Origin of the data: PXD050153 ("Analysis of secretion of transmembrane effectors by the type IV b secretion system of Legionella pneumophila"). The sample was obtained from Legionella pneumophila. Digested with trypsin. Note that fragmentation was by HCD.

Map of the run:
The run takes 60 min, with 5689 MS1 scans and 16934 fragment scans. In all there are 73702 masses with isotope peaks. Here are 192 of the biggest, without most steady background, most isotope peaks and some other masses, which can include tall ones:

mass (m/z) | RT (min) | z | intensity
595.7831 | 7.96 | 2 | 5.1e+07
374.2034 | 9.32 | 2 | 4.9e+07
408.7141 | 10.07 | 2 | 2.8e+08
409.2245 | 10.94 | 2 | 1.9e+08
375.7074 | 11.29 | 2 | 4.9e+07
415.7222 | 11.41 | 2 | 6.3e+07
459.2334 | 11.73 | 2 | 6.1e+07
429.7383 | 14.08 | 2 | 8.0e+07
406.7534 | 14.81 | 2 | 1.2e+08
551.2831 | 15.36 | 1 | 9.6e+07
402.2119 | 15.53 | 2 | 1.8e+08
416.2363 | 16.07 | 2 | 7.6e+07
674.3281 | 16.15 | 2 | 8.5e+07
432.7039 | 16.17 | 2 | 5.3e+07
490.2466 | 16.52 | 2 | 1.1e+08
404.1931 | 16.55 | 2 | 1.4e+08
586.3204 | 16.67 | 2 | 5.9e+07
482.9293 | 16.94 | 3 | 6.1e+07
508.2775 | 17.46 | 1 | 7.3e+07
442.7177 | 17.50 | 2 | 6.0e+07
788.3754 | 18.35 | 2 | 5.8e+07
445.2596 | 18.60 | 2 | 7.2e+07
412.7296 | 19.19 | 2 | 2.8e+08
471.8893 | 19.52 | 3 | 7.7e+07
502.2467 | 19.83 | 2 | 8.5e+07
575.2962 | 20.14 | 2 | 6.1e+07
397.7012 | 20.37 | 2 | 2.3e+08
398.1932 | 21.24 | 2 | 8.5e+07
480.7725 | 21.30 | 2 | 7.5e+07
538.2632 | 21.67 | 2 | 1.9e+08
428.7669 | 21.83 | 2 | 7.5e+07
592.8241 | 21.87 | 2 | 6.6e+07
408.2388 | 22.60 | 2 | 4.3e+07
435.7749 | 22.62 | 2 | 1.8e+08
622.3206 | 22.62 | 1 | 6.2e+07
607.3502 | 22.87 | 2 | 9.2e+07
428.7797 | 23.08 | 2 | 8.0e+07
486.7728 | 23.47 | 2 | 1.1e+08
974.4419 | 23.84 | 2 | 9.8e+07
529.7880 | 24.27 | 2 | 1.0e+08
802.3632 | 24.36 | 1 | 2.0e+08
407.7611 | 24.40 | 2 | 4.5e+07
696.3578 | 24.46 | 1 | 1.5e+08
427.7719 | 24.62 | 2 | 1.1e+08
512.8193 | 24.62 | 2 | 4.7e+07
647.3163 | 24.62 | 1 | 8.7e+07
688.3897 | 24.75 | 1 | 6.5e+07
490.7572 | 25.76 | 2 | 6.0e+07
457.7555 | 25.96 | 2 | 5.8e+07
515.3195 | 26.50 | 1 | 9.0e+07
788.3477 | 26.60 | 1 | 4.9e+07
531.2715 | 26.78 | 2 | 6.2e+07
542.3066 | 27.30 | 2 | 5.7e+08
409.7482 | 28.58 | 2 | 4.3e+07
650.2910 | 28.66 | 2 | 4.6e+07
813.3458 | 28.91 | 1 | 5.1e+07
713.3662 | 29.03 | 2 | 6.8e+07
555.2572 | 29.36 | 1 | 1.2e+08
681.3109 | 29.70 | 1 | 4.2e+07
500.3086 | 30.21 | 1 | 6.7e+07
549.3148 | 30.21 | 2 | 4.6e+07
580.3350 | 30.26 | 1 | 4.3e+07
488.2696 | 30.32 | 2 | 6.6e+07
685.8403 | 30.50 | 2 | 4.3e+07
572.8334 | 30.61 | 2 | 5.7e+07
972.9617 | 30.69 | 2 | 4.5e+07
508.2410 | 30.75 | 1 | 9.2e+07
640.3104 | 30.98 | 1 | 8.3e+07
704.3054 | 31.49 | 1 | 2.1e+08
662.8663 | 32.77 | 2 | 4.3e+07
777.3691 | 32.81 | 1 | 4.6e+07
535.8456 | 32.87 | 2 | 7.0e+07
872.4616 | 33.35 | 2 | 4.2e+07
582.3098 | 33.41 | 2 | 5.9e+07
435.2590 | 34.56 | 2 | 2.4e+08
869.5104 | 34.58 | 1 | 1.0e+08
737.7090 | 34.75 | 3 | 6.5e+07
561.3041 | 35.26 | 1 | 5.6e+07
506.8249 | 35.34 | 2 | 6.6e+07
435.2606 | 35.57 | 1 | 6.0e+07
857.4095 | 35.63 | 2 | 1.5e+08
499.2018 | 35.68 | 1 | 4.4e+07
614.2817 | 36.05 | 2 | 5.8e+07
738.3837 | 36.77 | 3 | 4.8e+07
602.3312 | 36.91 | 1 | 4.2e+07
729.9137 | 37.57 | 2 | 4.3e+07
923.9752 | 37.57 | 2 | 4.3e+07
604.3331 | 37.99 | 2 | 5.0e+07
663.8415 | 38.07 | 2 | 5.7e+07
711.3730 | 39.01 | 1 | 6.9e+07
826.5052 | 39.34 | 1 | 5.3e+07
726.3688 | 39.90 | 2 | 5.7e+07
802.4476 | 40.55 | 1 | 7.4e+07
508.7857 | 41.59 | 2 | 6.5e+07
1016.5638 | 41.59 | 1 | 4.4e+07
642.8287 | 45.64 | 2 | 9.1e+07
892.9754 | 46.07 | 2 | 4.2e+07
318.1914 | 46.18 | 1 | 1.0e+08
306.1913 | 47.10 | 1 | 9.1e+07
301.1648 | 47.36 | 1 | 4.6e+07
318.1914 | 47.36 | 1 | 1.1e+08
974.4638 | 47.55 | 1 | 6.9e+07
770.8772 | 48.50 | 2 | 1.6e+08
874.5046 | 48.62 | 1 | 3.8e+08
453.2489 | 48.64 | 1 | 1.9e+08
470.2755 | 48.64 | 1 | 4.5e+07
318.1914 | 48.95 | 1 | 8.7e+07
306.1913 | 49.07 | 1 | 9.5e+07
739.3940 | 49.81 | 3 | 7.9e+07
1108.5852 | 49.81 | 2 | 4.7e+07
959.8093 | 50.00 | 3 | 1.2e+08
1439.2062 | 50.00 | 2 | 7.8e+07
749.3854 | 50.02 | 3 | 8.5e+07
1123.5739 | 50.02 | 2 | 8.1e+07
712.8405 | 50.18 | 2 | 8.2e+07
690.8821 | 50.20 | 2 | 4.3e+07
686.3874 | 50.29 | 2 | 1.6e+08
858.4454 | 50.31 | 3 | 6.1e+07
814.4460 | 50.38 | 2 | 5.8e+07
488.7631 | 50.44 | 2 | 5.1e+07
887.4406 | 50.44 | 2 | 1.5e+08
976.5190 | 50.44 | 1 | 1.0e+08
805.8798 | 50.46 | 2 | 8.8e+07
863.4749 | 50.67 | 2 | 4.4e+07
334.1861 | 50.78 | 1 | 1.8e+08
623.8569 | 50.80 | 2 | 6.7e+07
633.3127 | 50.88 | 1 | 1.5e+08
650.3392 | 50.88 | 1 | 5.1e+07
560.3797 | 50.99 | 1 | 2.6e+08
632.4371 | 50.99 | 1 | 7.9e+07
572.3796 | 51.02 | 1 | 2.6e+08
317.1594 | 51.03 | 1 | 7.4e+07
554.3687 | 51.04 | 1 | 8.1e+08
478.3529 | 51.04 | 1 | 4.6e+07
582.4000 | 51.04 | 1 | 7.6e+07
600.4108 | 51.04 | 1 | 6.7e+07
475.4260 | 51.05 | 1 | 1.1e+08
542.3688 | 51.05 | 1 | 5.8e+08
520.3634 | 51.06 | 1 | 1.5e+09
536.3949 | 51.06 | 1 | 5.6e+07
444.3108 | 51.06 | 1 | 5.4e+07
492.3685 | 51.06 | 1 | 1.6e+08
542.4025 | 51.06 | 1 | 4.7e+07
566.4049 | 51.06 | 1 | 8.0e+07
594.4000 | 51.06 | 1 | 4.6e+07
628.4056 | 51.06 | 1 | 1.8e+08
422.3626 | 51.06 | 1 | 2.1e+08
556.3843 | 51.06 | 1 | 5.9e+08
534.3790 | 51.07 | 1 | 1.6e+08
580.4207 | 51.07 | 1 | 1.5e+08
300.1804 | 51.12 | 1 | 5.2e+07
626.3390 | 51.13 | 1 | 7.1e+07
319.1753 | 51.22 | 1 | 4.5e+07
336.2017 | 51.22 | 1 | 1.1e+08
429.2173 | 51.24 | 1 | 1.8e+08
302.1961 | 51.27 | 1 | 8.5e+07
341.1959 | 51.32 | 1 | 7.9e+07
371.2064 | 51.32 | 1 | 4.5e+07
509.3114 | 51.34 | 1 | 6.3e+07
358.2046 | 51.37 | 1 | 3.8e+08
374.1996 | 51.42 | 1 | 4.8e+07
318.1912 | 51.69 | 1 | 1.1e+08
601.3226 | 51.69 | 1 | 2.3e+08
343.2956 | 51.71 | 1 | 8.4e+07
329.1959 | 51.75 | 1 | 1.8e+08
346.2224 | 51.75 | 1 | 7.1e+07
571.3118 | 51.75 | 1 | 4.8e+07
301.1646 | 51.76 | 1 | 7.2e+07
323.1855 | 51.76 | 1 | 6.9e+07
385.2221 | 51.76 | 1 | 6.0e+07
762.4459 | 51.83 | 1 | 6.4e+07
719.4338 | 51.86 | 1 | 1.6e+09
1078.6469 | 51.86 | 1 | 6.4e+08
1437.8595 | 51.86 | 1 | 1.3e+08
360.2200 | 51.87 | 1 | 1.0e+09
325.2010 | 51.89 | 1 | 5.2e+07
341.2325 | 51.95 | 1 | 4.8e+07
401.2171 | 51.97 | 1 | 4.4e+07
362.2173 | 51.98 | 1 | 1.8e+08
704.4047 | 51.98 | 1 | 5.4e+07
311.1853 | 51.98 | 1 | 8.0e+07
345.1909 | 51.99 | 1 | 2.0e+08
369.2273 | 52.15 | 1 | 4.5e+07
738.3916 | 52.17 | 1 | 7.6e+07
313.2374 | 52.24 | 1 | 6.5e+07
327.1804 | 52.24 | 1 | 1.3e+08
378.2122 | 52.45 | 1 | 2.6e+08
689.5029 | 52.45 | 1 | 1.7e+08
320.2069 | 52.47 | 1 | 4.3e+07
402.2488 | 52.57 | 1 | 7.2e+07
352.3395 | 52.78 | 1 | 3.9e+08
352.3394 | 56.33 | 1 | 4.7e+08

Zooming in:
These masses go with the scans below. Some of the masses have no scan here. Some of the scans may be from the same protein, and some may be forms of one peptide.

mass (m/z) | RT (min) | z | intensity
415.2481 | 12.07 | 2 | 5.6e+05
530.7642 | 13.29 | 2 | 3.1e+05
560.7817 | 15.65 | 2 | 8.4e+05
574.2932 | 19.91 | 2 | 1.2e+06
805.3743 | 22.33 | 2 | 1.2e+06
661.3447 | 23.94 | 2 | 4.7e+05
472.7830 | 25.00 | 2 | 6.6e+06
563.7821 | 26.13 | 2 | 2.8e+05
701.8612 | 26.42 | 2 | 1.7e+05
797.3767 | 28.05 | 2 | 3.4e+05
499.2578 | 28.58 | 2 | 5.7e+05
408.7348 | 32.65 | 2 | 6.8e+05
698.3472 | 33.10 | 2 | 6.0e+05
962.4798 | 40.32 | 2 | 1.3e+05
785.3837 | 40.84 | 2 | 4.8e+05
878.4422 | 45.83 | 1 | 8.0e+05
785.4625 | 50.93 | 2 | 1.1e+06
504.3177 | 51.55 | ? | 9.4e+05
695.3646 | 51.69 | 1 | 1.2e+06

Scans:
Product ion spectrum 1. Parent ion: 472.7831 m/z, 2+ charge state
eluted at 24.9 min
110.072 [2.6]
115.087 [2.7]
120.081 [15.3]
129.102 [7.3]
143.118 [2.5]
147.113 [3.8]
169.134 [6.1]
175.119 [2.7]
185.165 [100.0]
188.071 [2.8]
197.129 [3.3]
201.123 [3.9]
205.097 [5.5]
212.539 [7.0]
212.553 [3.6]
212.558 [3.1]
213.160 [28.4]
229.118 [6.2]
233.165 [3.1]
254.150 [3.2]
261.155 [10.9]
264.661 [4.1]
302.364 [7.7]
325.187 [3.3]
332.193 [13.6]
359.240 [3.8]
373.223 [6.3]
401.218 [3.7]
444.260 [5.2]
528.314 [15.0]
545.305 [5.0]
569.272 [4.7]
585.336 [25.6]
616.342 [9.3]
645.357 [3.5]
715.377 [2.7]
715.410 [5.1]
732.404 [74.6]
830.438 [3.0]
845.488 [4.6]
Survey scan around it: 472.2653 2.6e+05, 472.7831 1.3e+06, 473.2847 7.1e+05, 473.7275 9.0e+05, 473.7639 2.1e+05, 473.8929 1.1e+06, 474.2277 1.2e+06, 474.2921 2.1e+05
First choice: VIFGPVANK, confident
Annotated peaks: 185.165: a2, 732.404: y7, 213.160: b2, 585.336: y6, 120.081: imm(F), 528.314: y5, 332.193: y3, 261.155: y2, 129.102: y1-H2O, 169.134: PV-CO internal, 205.097: FG internal, 845.488: y8, 264.661: y5^2, 147.113: y1, 401.218: FGPV internal, 197.129: PV internal, 325.187: GPVA internal, 254.150: GPV internal, 715.377: y7-NH3

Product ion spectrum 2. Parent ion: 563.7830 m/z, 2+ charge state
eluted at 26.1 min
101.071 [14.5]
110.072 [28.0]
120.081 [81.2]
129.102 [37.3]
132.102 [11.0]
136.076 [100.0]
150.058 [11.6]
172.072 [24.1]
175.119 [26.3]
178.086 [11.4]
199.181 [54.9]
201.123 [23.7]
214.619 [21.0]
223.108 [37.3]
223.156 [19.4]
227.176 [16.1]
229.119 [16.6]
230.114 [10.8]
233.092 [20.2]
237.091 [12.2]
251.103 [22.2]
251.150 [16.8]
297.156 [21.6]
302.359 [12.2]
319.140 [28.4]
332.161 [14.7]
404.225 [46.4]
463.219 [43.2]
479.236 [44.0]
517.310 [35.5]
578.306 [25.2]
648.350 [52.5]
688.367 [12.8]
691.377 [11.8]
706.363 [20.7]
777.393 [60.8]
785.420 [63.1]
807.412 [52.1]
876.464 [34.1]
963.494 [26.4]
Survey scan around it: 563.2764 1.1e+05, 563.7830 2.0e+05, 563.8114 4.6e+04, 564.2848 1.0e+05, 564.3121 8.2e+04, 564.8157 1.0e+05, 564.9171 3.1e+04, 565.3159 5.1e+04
First choice: YSVEMIGATR, confident
Annotated peaks: 136.076: imm(Y), 777.393: y7, 648.350: y6, 404.225: y4, 223.108: a2, 517.310: y5, 876.464: y8, 963.494: y9, 175.119: y1, 251.103: b2, 233.092: b2-H2O, 332.161: b3-H2O, 230.114: GAT internal

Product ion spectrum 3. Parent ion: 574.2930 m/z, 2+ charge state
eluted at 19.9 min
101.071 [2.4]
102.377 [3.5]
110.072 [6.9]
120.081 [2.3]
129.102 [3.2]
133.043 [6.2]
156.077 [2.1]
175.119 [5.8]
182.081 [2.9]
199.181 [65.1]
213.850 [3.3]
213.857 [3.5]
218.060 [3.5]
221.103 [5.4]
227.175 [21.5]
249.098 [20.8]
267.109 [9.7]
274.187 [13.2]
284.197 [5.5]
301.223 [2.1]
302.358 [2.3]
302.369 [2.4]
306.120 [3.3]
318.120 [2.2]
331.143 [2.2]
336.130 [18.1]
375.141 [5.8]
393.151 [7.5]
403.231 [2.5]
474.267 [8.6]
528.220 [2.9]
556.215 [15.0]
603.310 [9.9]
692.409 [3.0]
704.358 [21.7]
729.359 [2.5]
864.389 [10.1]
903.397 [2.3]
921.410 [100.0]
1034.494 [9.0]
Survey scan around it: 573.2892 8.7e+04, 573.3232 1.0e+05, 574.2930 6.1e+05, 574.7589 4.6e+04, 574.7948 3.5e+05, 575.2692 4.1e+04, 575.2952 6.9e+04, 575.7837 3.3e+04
First choice: LLGC[Carbamidomethyl]TEAEVR, confident
Annotated peaks: 921.410: y8, 199.181: a2, 704.358: y6, 227.175: b2, 274.187: y2, 864.389: y7, 603.310: y5, 1034.494: y9, 474.267: y4, 133.043: imm(C(cam)), 175.119: y1, 284.197: b3, 218.060: GC[Carbamidomethyl] internal, 403.231: y3, 903.397: y8-H2O, 331.143: LGC[Carbamidomethyl] internal

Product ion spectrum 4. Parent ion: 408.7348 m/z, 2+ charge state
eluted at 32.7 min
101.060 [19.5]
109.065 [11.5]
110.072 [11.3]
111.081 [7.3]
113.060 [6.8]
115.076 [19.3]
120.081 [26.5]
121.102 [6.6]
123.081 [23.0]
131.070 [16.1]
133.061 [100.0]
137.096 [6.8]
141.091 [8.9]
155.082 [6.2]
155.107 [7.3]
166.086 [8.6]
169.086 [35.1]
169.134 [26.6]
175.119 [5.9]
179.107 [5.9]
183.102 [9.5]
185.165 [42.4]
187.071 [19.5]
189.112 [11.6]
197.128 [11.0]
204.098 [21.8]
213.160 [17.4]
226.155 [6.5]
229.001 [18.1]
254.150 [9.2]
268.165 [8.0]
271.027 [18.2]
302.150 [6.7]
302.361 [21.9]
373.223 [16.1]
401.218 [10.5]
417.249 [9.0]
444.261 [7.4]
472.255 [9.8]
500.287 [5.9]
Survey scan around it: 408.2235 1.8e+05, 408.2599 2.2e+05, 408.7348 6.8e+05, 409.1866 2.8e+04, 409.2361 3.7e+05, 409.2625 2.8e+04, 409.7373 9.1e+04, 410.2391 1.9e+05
Compared with scan 1, this peptide measures about 128.10 Da lighter. The peaks in common include scan 1's b2. Shifted by that mass: that scan's y2 to 133.061 (y1 here), y3 to 204.098 (y2 here).
First choice: VIFGPVAN, fairly confident
Annotated peaks: 133.061: y1, 185.165: a2, 120.081: imm(F), 204.098: y2, 187.071: y2-NH3, 213.160: b2, 401.218: FGPV internal, 254.150: GPV internal, 417.249: b4, 268.165: PVA internal, 302.150: FGP internal

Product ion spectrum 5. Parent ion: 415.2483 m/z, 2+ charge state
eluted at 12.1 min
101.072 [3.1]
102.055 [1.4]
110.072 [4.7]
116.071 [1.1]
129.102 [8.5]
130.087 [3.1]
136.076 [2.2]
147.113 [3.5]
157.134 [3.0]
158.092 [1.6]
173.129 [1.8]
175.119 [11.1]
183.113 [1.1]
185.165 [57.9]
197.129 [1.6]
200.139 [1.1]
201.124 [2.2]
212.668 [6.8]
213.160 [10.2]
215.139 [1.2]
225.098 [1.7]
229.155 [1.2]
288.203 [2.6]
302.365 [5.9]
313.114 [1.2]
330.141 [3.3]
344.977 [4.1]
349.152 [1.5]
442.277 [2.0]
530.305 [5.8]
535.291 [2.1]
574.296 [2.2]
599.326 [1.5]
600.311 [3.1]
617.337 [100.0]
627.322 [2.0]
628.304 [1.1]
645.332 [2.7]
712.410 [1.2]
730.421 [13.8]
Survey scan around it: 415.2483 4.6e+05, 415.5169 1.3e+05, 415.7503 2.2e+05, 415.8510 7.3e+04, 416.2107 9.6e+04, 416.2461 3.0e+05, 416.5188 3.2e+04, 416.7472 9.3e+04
First choice: VISNQIR, confident
Annotated peaks: 617.337: y5, 185.165: a2, 730.421: y6, 175.119: y1, 213.160: b2, 530.305: y4, 330.141: SNQ internal, 600.311: y5-NH3, 101.072: imm(Q), 288.203: y2, 201.124: IS internal, 173.129: IS-CO internal, 158.092: y1-NH3, 599.326: y5-H2O, 712.410: y6-H2O, 183.113: IS-H2O internal

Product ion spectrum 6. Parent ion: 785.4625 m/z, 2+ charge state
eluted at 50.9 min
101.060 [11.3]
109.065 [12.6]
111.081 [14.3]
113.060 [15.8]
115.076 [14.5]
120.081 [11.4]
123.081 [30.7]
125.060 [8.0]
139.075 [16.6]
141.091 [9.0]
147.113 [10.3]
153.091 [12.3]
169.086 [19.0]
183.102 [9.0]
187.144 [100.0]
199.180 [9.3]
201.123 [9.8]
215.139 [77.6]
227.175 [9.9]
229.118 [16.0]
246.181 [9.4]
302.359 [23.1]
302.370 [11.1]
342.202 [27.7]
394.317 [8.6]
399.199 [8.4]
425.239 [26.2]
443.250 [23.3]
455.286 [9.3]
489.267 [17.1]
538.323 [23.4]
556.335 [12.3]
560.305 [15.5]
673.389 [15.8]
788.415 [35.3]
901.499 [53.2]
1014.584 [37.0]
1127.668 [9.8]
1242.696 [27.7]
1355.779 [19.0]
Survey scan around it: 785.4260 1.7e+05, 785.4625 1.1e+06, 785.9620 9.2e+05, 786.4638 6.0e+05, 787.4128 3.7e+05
First choice: TIIDLLIDLANEVK, confident
Annotated peaks: 187.144: a2, 215.139: b2, 901.499: y8, 1014.584: y9, 788.415: y7, 342.202: IID internal, 1242.696: y11, 425.239: b4-H2O, 538.323: b5-H2O, 443.250: b4, 1355.779: y12, 489.267: y4, 229.118: ID internal, 673.389: y6, 560.305: y5, 556.335: b5, 147.113: y1, 227.175: II internal, 1127.668: y10, 201.123: ID-CO internal, 246.181: y2, 199.180: II-CO internal, 455.286: IIDL internal

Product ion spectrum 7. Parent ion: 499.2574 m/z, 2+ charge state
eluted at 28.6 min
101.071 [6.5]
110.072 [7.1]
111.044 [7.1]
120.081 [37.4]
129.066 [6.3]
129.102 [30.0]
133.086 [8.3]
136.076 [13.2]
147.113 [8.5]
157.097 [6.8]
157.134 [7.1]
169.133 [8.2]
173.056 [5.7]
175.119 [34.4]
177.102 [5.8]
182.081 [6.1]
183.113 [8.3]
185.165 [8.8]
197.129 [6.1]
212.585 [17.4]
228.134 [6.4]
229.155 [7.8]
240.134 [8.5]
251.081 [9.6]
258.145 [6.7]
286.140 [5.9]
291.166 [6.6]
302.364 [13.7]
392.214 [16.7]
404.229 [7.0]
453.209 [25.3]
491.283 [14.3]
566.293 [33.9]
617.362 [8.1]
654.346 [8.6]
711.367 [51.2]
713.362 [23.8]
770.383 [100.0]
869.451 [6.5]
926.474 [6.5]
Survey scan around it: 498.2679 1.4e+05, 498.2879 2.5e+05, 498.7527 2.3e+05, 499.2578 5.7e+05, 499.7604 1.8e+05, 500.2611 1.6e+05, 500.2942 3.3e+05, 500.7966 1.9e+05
First choice: AGVGFIYDR, confident
Annotated peaks: 770.383: y6, 120.081: imm(F), 175.119: y1, 566.293: y4, 129.102: GV-CO internal, 453.209: y3, 713.362: y5, 136.076: imm(Y), 157.097: GV internal, 101.071: a2, 926.474: y8, 869.451: y7, 228.134: b3, 129.066: b2

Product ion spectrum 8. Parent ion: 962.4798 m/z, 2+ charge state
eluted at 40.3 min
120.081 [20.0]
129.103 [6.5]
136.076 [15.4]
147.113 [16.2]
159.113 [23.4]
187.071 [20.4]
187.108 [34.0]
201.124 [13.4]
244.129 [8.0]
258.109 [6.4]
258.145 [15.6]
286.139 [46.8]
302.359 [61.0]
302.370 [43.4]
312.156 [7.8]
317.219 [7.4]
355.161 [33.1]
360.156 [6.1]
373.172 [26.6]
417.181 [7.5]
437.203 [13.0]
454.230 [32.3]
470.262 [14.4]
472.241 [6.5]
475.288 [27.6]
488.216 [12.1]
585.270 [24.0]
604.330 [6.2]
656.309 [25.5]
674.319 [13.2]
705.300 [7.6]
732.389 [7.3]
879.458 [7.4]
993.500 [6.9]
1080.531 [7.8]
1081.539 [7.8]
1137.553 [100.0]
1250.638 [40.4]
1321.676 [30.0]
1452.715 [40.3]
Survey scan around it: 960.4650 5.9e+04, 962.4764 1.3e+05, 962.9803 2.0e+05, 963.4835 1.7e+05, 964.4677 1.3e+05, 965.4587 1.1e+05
First choice: SVGEVMAIGSNFQESLQK, confident
Annotated peaks: 1137.553: y10, 286.139: VGE internal, 1250.638: y11, 1452.715: y13, 187.108: b2, 355.161: b4-H2O, 454.230: b5-H2O, 1321.676: y12, 475.288: y4, 373.172: b4, 656.309: b7-H2O, 585.270: b6-H2O, 159.113: a2, 187.071: GE internal, 120.081: imm(F), 147.113: y1, 258.145: y2-NH3, 201.124: SL internal, 674.319: b7, 244.129: b3, 1081.539: y9 iso1, 1080.531: y9, 417.181: GEVM internal, 879.458: y7, 732.389: y6, 993.500: y8, 129.103: y1-H2O, 472.241: b5, 258.109: QE internal, 604.330: y5, 360.156: EVM internal

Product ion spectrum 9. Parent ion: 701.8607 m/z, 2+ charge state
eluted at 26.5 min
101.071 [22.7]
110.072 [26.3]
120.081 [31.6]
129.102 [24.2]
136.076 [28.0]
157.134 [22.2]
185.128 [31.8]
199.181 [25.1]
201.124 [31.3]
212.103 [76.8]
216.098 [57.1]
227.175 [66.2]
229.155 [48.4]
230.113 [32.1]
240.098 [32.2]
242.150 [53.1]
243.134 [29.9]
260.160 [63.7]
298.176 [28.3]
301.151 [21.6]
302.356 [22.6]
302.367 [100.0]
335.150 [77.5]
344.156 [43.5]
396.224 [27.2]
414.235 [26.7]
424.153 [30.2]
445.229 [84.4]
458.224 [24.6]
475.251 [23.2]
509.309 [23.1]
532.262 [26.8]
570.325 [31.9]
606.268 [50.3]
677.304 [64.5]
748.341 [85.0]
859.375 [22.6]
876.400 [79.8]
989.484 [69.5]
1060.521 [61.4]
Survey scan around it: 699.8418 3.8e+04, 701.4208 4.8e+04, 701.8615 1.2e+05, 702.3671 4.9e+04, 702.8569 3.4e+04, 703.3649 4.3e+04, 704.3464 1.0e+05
First choice: GTALALQAAGVDC[Carbamidomethyl]R, confident
Annotated peaks: 748.341: y7, 876.400: y8, 335.150: y2, 212.103: b3-H2O, 989.484: y9, 677.304: y6, 1060.521: y10, 242.150: LQ internal, 606.268: y5, 230.113: b3, 185.128: AL internal, 396.224: b5-H2O, 414.235: b5, 509.309: b6-H2O, 101.071: imm(Q), 859.375: y8-NH3, 157.134: AL-CO internal

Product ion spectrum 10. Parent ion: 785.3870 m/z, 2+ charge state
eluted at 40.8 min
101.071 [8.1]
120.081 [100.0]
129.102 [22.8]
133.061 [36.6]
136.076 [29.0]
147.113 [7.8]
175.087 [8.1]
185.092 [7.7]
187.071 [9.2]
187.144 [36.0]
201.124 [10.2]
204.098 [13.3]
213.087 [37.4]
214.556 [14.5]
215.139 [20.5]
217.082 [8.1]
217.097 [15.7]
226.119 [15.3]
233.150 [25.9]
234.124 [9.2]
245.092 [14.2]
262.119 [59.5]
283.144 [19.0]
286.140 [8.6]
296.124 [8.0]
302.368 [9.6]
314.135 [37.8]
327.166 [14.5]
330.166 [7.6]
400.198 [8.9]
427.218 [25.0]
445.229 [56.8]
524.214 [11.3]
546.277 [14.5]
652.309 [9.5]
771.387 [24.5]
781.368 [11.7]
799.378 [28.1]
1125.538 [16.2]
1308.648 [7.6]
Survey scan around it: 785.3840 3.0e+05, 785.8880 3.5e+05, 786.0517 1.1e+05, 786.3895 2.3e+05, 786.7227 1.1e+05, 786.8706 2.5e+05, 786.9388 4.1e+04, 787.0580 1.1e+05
First choice: FNFDKFPQTPDTL, confident
Annotated peaks: 120.081: imm(F), 262.119: b2, 445.229: y4, 314.135: TPD internal, 213.087: PD internal, 799.378: b6, 233.150: y2, 427.218: y4-H2O, 771.387: y7, 215.139: y2-H2O, 1125.538: b9, 226.119: PQ internal, 327.166: PQT internal, 546.277: y5, 245.092: b2-NH3, 781.368: b6-H2O, 524.214: b4, 652.309: b5, 234.124: a2, 217.082: DT internal, 101.071: imm(Q), 296.124: TPD-H2O internal, 185.092: PD-CO internal, 1308.648: y11, 330.166: y3-H2O

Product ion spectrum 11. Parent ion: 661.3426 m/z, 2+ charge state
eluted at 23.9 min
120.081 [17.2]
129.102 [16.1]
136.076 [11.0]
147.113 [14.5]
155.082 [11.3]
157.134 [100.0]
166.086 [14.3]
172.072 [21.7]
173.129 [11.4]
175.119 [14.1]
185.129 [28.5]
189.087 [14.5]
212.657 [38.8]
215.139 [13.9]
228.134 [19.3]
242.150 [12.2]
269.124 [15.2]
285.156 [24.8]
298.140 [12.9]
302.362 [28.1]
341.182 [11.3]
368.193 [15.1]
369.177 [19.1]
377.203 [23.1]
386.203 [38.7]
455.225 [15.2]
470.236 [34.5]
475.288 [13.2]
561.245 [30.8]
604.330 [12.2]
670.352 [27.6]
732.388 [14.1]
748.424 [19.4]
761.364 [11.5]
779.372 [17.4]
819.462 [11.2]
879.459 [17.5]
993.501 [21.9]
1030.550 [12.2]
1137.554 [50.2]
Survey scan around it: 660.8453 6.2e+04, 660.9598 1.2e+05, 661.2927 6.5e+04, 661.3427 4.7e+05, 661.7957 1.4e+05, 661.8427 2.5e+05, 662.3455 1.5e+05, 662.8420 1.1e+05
Compared with scan 8, the neutral mass is about 602.27 Da lighter. The peaks in common include scan 8's y1, y4, y5, y6, y7, y8 and y10.
First choice: AIGSNFQESLQK, confident
Annotated peaks: 157.134: a2, 1137.554: y10, 185.129: b2, 993.501: y8, 879.459: y7, 120.081: imm(F), 129.102: y1-H2O, 147.113: y1, 732.388: y6, 475.288: y4, 604.330: y5, 242.150: b3

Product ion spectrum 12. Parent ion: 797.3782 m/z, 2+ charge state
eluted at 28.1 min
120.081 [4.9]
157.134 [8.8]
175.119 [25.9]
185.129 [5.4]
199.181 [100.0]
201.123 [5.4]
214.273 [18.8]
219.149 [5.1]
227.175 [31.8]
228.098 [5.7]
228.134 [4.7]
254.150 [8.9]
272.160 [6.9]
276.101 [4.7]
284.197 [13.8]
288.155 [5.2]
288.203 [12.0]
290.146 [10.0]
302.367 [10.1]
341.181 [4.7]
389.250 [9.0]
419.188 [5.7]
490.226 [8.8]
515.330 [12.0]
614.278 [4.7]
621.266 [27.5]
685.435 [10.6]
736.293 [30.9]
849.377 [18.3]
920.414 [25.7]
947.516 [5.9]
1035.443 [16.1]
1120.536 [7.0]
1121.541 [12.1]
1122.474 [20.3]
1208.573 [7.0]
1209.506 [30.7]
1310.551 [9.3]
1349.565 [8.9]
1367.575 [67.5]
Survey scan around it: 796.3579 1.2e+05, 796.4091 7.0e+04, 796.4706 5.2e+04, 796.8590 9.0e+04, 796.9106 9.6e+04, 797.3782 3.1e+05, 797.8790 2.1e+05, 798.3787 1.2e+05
First choice: IIGTSSDAIDMAEDR, confident
Annotated peaks: 199.181: a2, 1367.575: y13, 227.175: b2, 736.293: y6, 1209.506: y11, 621.266: y5, 175.119: y1, 920.414: y8, 1122.474: y10, 849.377: y7, 1035.443: y9, 284.197: b3, 290.146: y2, 1310.551: y12, 254.150: IGT-H2O internal, 1349.565: y13-H2O, 157.134: AI-CO internal, 490.226: y4, 272.160: IGT internal, 419.188: y3, 185.129: AI internal

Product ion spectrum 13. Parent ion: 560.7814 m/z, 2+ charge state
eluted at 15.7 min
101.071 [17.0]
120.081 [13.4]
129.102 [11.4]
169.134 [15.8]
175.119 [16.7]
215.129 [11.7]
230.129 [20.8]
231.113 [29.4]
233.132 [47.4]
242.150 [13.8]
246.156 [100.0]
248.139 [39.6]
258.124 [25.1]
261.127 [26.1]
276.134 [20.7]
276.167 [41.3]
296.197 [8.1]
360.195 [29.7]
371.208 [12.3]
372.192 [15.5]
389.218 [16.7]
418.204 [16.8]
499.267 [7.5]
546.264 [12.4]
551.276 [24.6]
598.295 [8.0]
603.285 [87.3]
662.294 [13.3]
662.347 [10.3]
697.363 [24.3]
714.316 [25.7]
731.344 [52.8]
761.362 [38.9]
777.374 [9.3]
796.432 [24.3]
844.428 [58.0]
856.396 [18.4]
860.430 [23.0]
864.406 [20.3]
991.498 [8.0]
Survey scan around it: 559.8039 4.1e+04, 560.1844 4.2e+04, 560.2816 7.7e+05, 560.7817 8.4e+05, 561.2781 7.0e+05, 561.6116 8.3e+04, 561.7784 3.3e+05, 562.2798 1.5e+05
First choice: QFLQGQGDAR isolated at M+1, fairly confident
Annotated peaks: 246.156: y2, 603.285: y6, 844.428: y8, 731.344: y7, 248.139: a2, 714.316: y7-NH3, 258.124: b2-H2O, 551.276: p-H2O^2, 276.134: b2, 856.396: b8-H2O, 101.071: a1, 418.204: y4, 389.218: b3, 175.119: y1, 372.192: b3-NH3, 242.150: LQ internal, 120.081: imm(F), 546.264: y5, 371.208: b3-H2O, 991.498: y9, 499.267: b4-H2O

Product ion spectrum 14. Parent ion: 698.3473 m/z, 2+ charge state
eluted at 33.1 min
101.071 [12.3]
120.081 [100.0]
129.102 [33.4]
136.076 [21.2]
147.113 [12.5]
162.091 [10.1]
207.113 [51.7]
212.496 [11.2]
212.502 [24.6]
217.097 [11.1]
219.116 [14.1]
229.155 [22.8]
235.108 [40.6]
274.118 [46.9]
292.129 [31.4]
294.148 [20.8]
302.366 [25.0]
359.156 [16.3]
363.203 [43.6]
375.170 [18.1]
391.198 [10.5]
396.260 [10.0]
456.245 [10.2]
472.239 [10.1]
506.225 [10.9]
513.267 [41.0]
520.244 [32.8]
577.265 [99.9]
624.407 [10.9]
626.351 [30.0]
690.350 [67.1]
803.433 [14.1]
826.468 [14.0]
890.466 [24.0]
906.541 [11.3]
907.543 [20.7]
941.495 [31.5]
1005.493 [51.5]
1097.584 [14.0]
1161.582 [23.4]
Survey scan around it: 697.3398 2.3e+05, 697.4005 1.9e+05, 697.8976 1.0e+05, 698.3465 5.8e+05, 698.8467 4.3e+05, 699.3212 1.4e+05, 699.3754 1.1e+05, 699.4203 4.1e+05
First choice: FSGVDSILGPEM[Oxidation]K, confident
Annotated peaks: 120.081: imm(F), 577.265: y5, 690.350: y6, 207.113: a2, 1005.493: y9, 274.118: b3-H2O, 363.203: a4, 513.267: y5-CH4SO, 235.108: b2, 129.102: y1-H2O, 520.244: y4, 941.495: y9-CH4SO, 292.129: b3, 626.351: y6-CH4SO, 890.466: y8, 1161.582: y11, 294.148: y2, 359.156: SGVD internal, 803.433: y7, 1097.584: y11-CH4SO, 826.468: y8-CH4SO, 147.113: y1, 217.097: b2-H2O, 506.225: b5, 391.198: b4, 456.245: y4-CH4SO

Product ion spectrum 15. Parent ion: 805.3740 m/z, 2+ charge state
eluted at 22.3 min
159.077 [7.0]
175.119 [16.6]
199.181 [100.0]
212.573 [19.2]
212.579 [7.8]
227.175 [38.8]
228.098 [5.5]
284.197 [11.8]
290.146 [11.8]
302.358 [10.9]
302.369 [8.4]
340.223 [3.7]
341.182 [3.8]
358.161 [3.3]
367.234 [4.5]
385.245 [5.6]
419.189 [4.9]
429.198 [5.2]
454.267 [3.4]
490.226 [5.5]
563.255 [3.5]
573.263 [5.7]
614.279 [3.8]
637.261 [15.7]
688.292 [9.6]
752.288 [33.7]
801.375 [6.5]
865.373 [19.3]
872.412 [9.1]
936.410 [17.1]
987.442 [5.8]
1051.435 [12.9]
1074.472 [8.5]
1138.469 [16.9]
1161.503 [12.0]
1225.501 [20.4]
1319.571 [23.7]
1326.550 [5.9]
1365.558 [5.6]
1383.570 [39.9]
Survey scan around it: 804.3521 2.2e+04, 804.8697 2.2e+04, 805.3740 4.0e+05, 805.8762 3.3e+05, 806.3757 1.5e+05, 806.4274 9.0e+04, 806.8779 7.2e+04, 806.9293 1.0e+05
Compared with scan 12, this peptide measures about 15.99 Da heavier. Recurring here: scan 12's b2, b3, y1, y2, y3 and y4. Moved by the same mass: that scan's y5 to 637.261, y6 to 752.288, y7 to 865.373, y8 to 936.410, y9 to 1051.435.
First choice: IIGTSSDAIDM[Oxidation]AEDR, confident
Annotated peaks: 199.181: a2, 1383.570: y13, 227.175: b2, 752.288: y6, 1319.571: y13-CH4SO, 1225.501: y11, 865.373: y7, 936.410: y8, 1138.469: y10, 175.119: y1, 637.261: y5, 1051.435: y9, 1161.503: y11-CH4SO, 290.146: y2, 284.197: b3, 688.292: y6-CH4SO, 872.412: y8-CH4SO, 1074.472: y10-CH4SO, 159.077: GT internal, 801.375: y7-CH4SO, 1326.550: y12, 987.442: y9-CH4SO, 573.263: y5-CH4SO, 385.245: b4, 1365.558: y13-H2O, 490.226: y4, 419.189: y3, 367.234: b4-H2O, 454.267: b5-H2O

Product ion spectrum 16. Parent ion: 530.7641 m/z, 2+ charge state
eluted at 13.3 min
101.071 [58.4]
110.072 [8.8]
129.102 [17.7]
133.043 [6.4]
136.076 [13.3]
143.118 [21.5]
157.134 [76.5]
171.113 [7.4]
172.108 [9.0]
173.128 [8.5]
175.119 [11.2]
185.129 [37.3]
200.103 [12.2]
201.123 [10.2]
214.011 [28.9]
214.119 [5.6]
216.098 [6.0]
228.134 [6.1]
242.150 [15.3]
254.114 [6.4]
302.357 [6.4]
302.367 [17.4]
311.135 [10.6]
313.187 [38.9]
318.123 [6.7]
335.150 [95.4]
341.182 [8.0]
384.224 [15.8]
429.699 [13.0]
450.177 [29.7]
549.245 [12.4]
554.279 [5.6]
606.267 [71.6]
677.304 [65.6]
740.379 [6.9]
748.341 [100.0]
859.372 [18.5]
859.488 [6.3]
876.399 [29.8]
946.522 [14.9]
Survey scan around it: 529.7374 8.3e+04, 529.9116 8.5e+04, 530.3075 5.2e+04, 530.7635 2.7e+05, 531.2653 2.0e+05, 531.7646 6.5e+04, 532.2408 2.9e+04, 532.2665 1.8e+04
Against scan 9, this peptide measures about 342.19 Da lighter. The peaks in common include scan 9's y2, y5, y6, y7 and y8.
First choice: ALQAAGVDC[Carbamidomethyl]R, confident
Annotated peaks: 748.341: y7, 335.150: y2, 157.134: a2, 606.267: y5, 677.304: y6, 101.071: imm(Q), 313.187: b3, 185.129: b2, 876.399: y8, 450.177: y3, 859.372: y8-NH3, 384.224: b4, 242.150: LQ internal, 429.699: y8-H2O^2, 549.245: y4, 200.103: QA internal, 175.119: y1, 172.108: QA-CO internal, 318.123: y2-NH3, 133.043: imm(C(cam)), 228.134: AGV internal

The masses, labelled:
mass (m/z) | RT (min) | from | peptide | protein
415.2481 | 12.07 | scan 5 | VISNQIR | pgi
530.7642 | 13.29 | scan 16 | ALQAAGVDC[Carbamidomethyl]R | carB
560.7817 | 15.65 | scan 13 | QFLQGQGDAR isolated at M+1 | Peptidoglycan D,D-transpeptidase FtsI (A0A129GGN6)
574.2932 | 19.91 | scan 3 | LLGC[Carbamidomethyl]TEAEVR | carB
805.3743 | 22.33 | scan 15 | IIGTSSDAIDM[Oxidation]AEDR | carB
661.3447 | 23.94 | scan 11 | AIGSNFQESLQK | carB
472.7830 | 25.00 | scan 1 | VIFGPVANK | nuoM
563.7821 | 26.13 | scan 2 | YSVEMIGATR | carB
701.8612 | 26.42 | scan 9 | GTALALQAAGVDC[Carbamidomethyl]R | carB
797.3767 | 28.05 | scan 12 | IIGTSSDAIDMAEDR | carB
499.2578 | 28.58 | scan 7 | AGVGFIYDR | nuoM
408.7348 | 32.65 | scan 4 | VIFGPVAN | nuoM
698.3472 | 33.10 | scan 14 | FSGVDSILGPEM[Oxidation]K | carB
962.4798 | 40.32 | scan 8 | SVGEVMAIGSNFQESLQK | carB
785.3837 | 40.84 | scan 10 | FNFDKFPQTPDTL | carB
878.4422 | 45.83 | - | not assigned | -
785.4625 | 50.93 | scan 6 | TIIDLLIDLANEVK | pgi
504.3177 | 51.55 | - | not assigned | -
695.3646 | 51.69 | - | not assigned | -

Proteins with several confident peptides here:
- Scans 1, 4 and 7: 3 peptides of NADH-quinone oxidoreductase subunit M (nuoM, A0A128Z7E7). These scans cover residues 354-362 and 440-448 of its 501 residues.
- Scans 2, 3, 8, 9, 10, 11, 12, 14, 15 and 16: 9 peptides of Carbamoyl phosphate synthase large chain (carB, Q5ZS94). These scans cover residues 111-120, 362-374, 380-397, 502-511, 658-672, 898-910 and 974-987 of its 1067 residues.
- Scans 5 and 6: 2 peptides of Glucose-6-phosphate isomerase (pgi, Q9RDY2). These scans cover residues 63-76 and 131-137 of its 497 residues.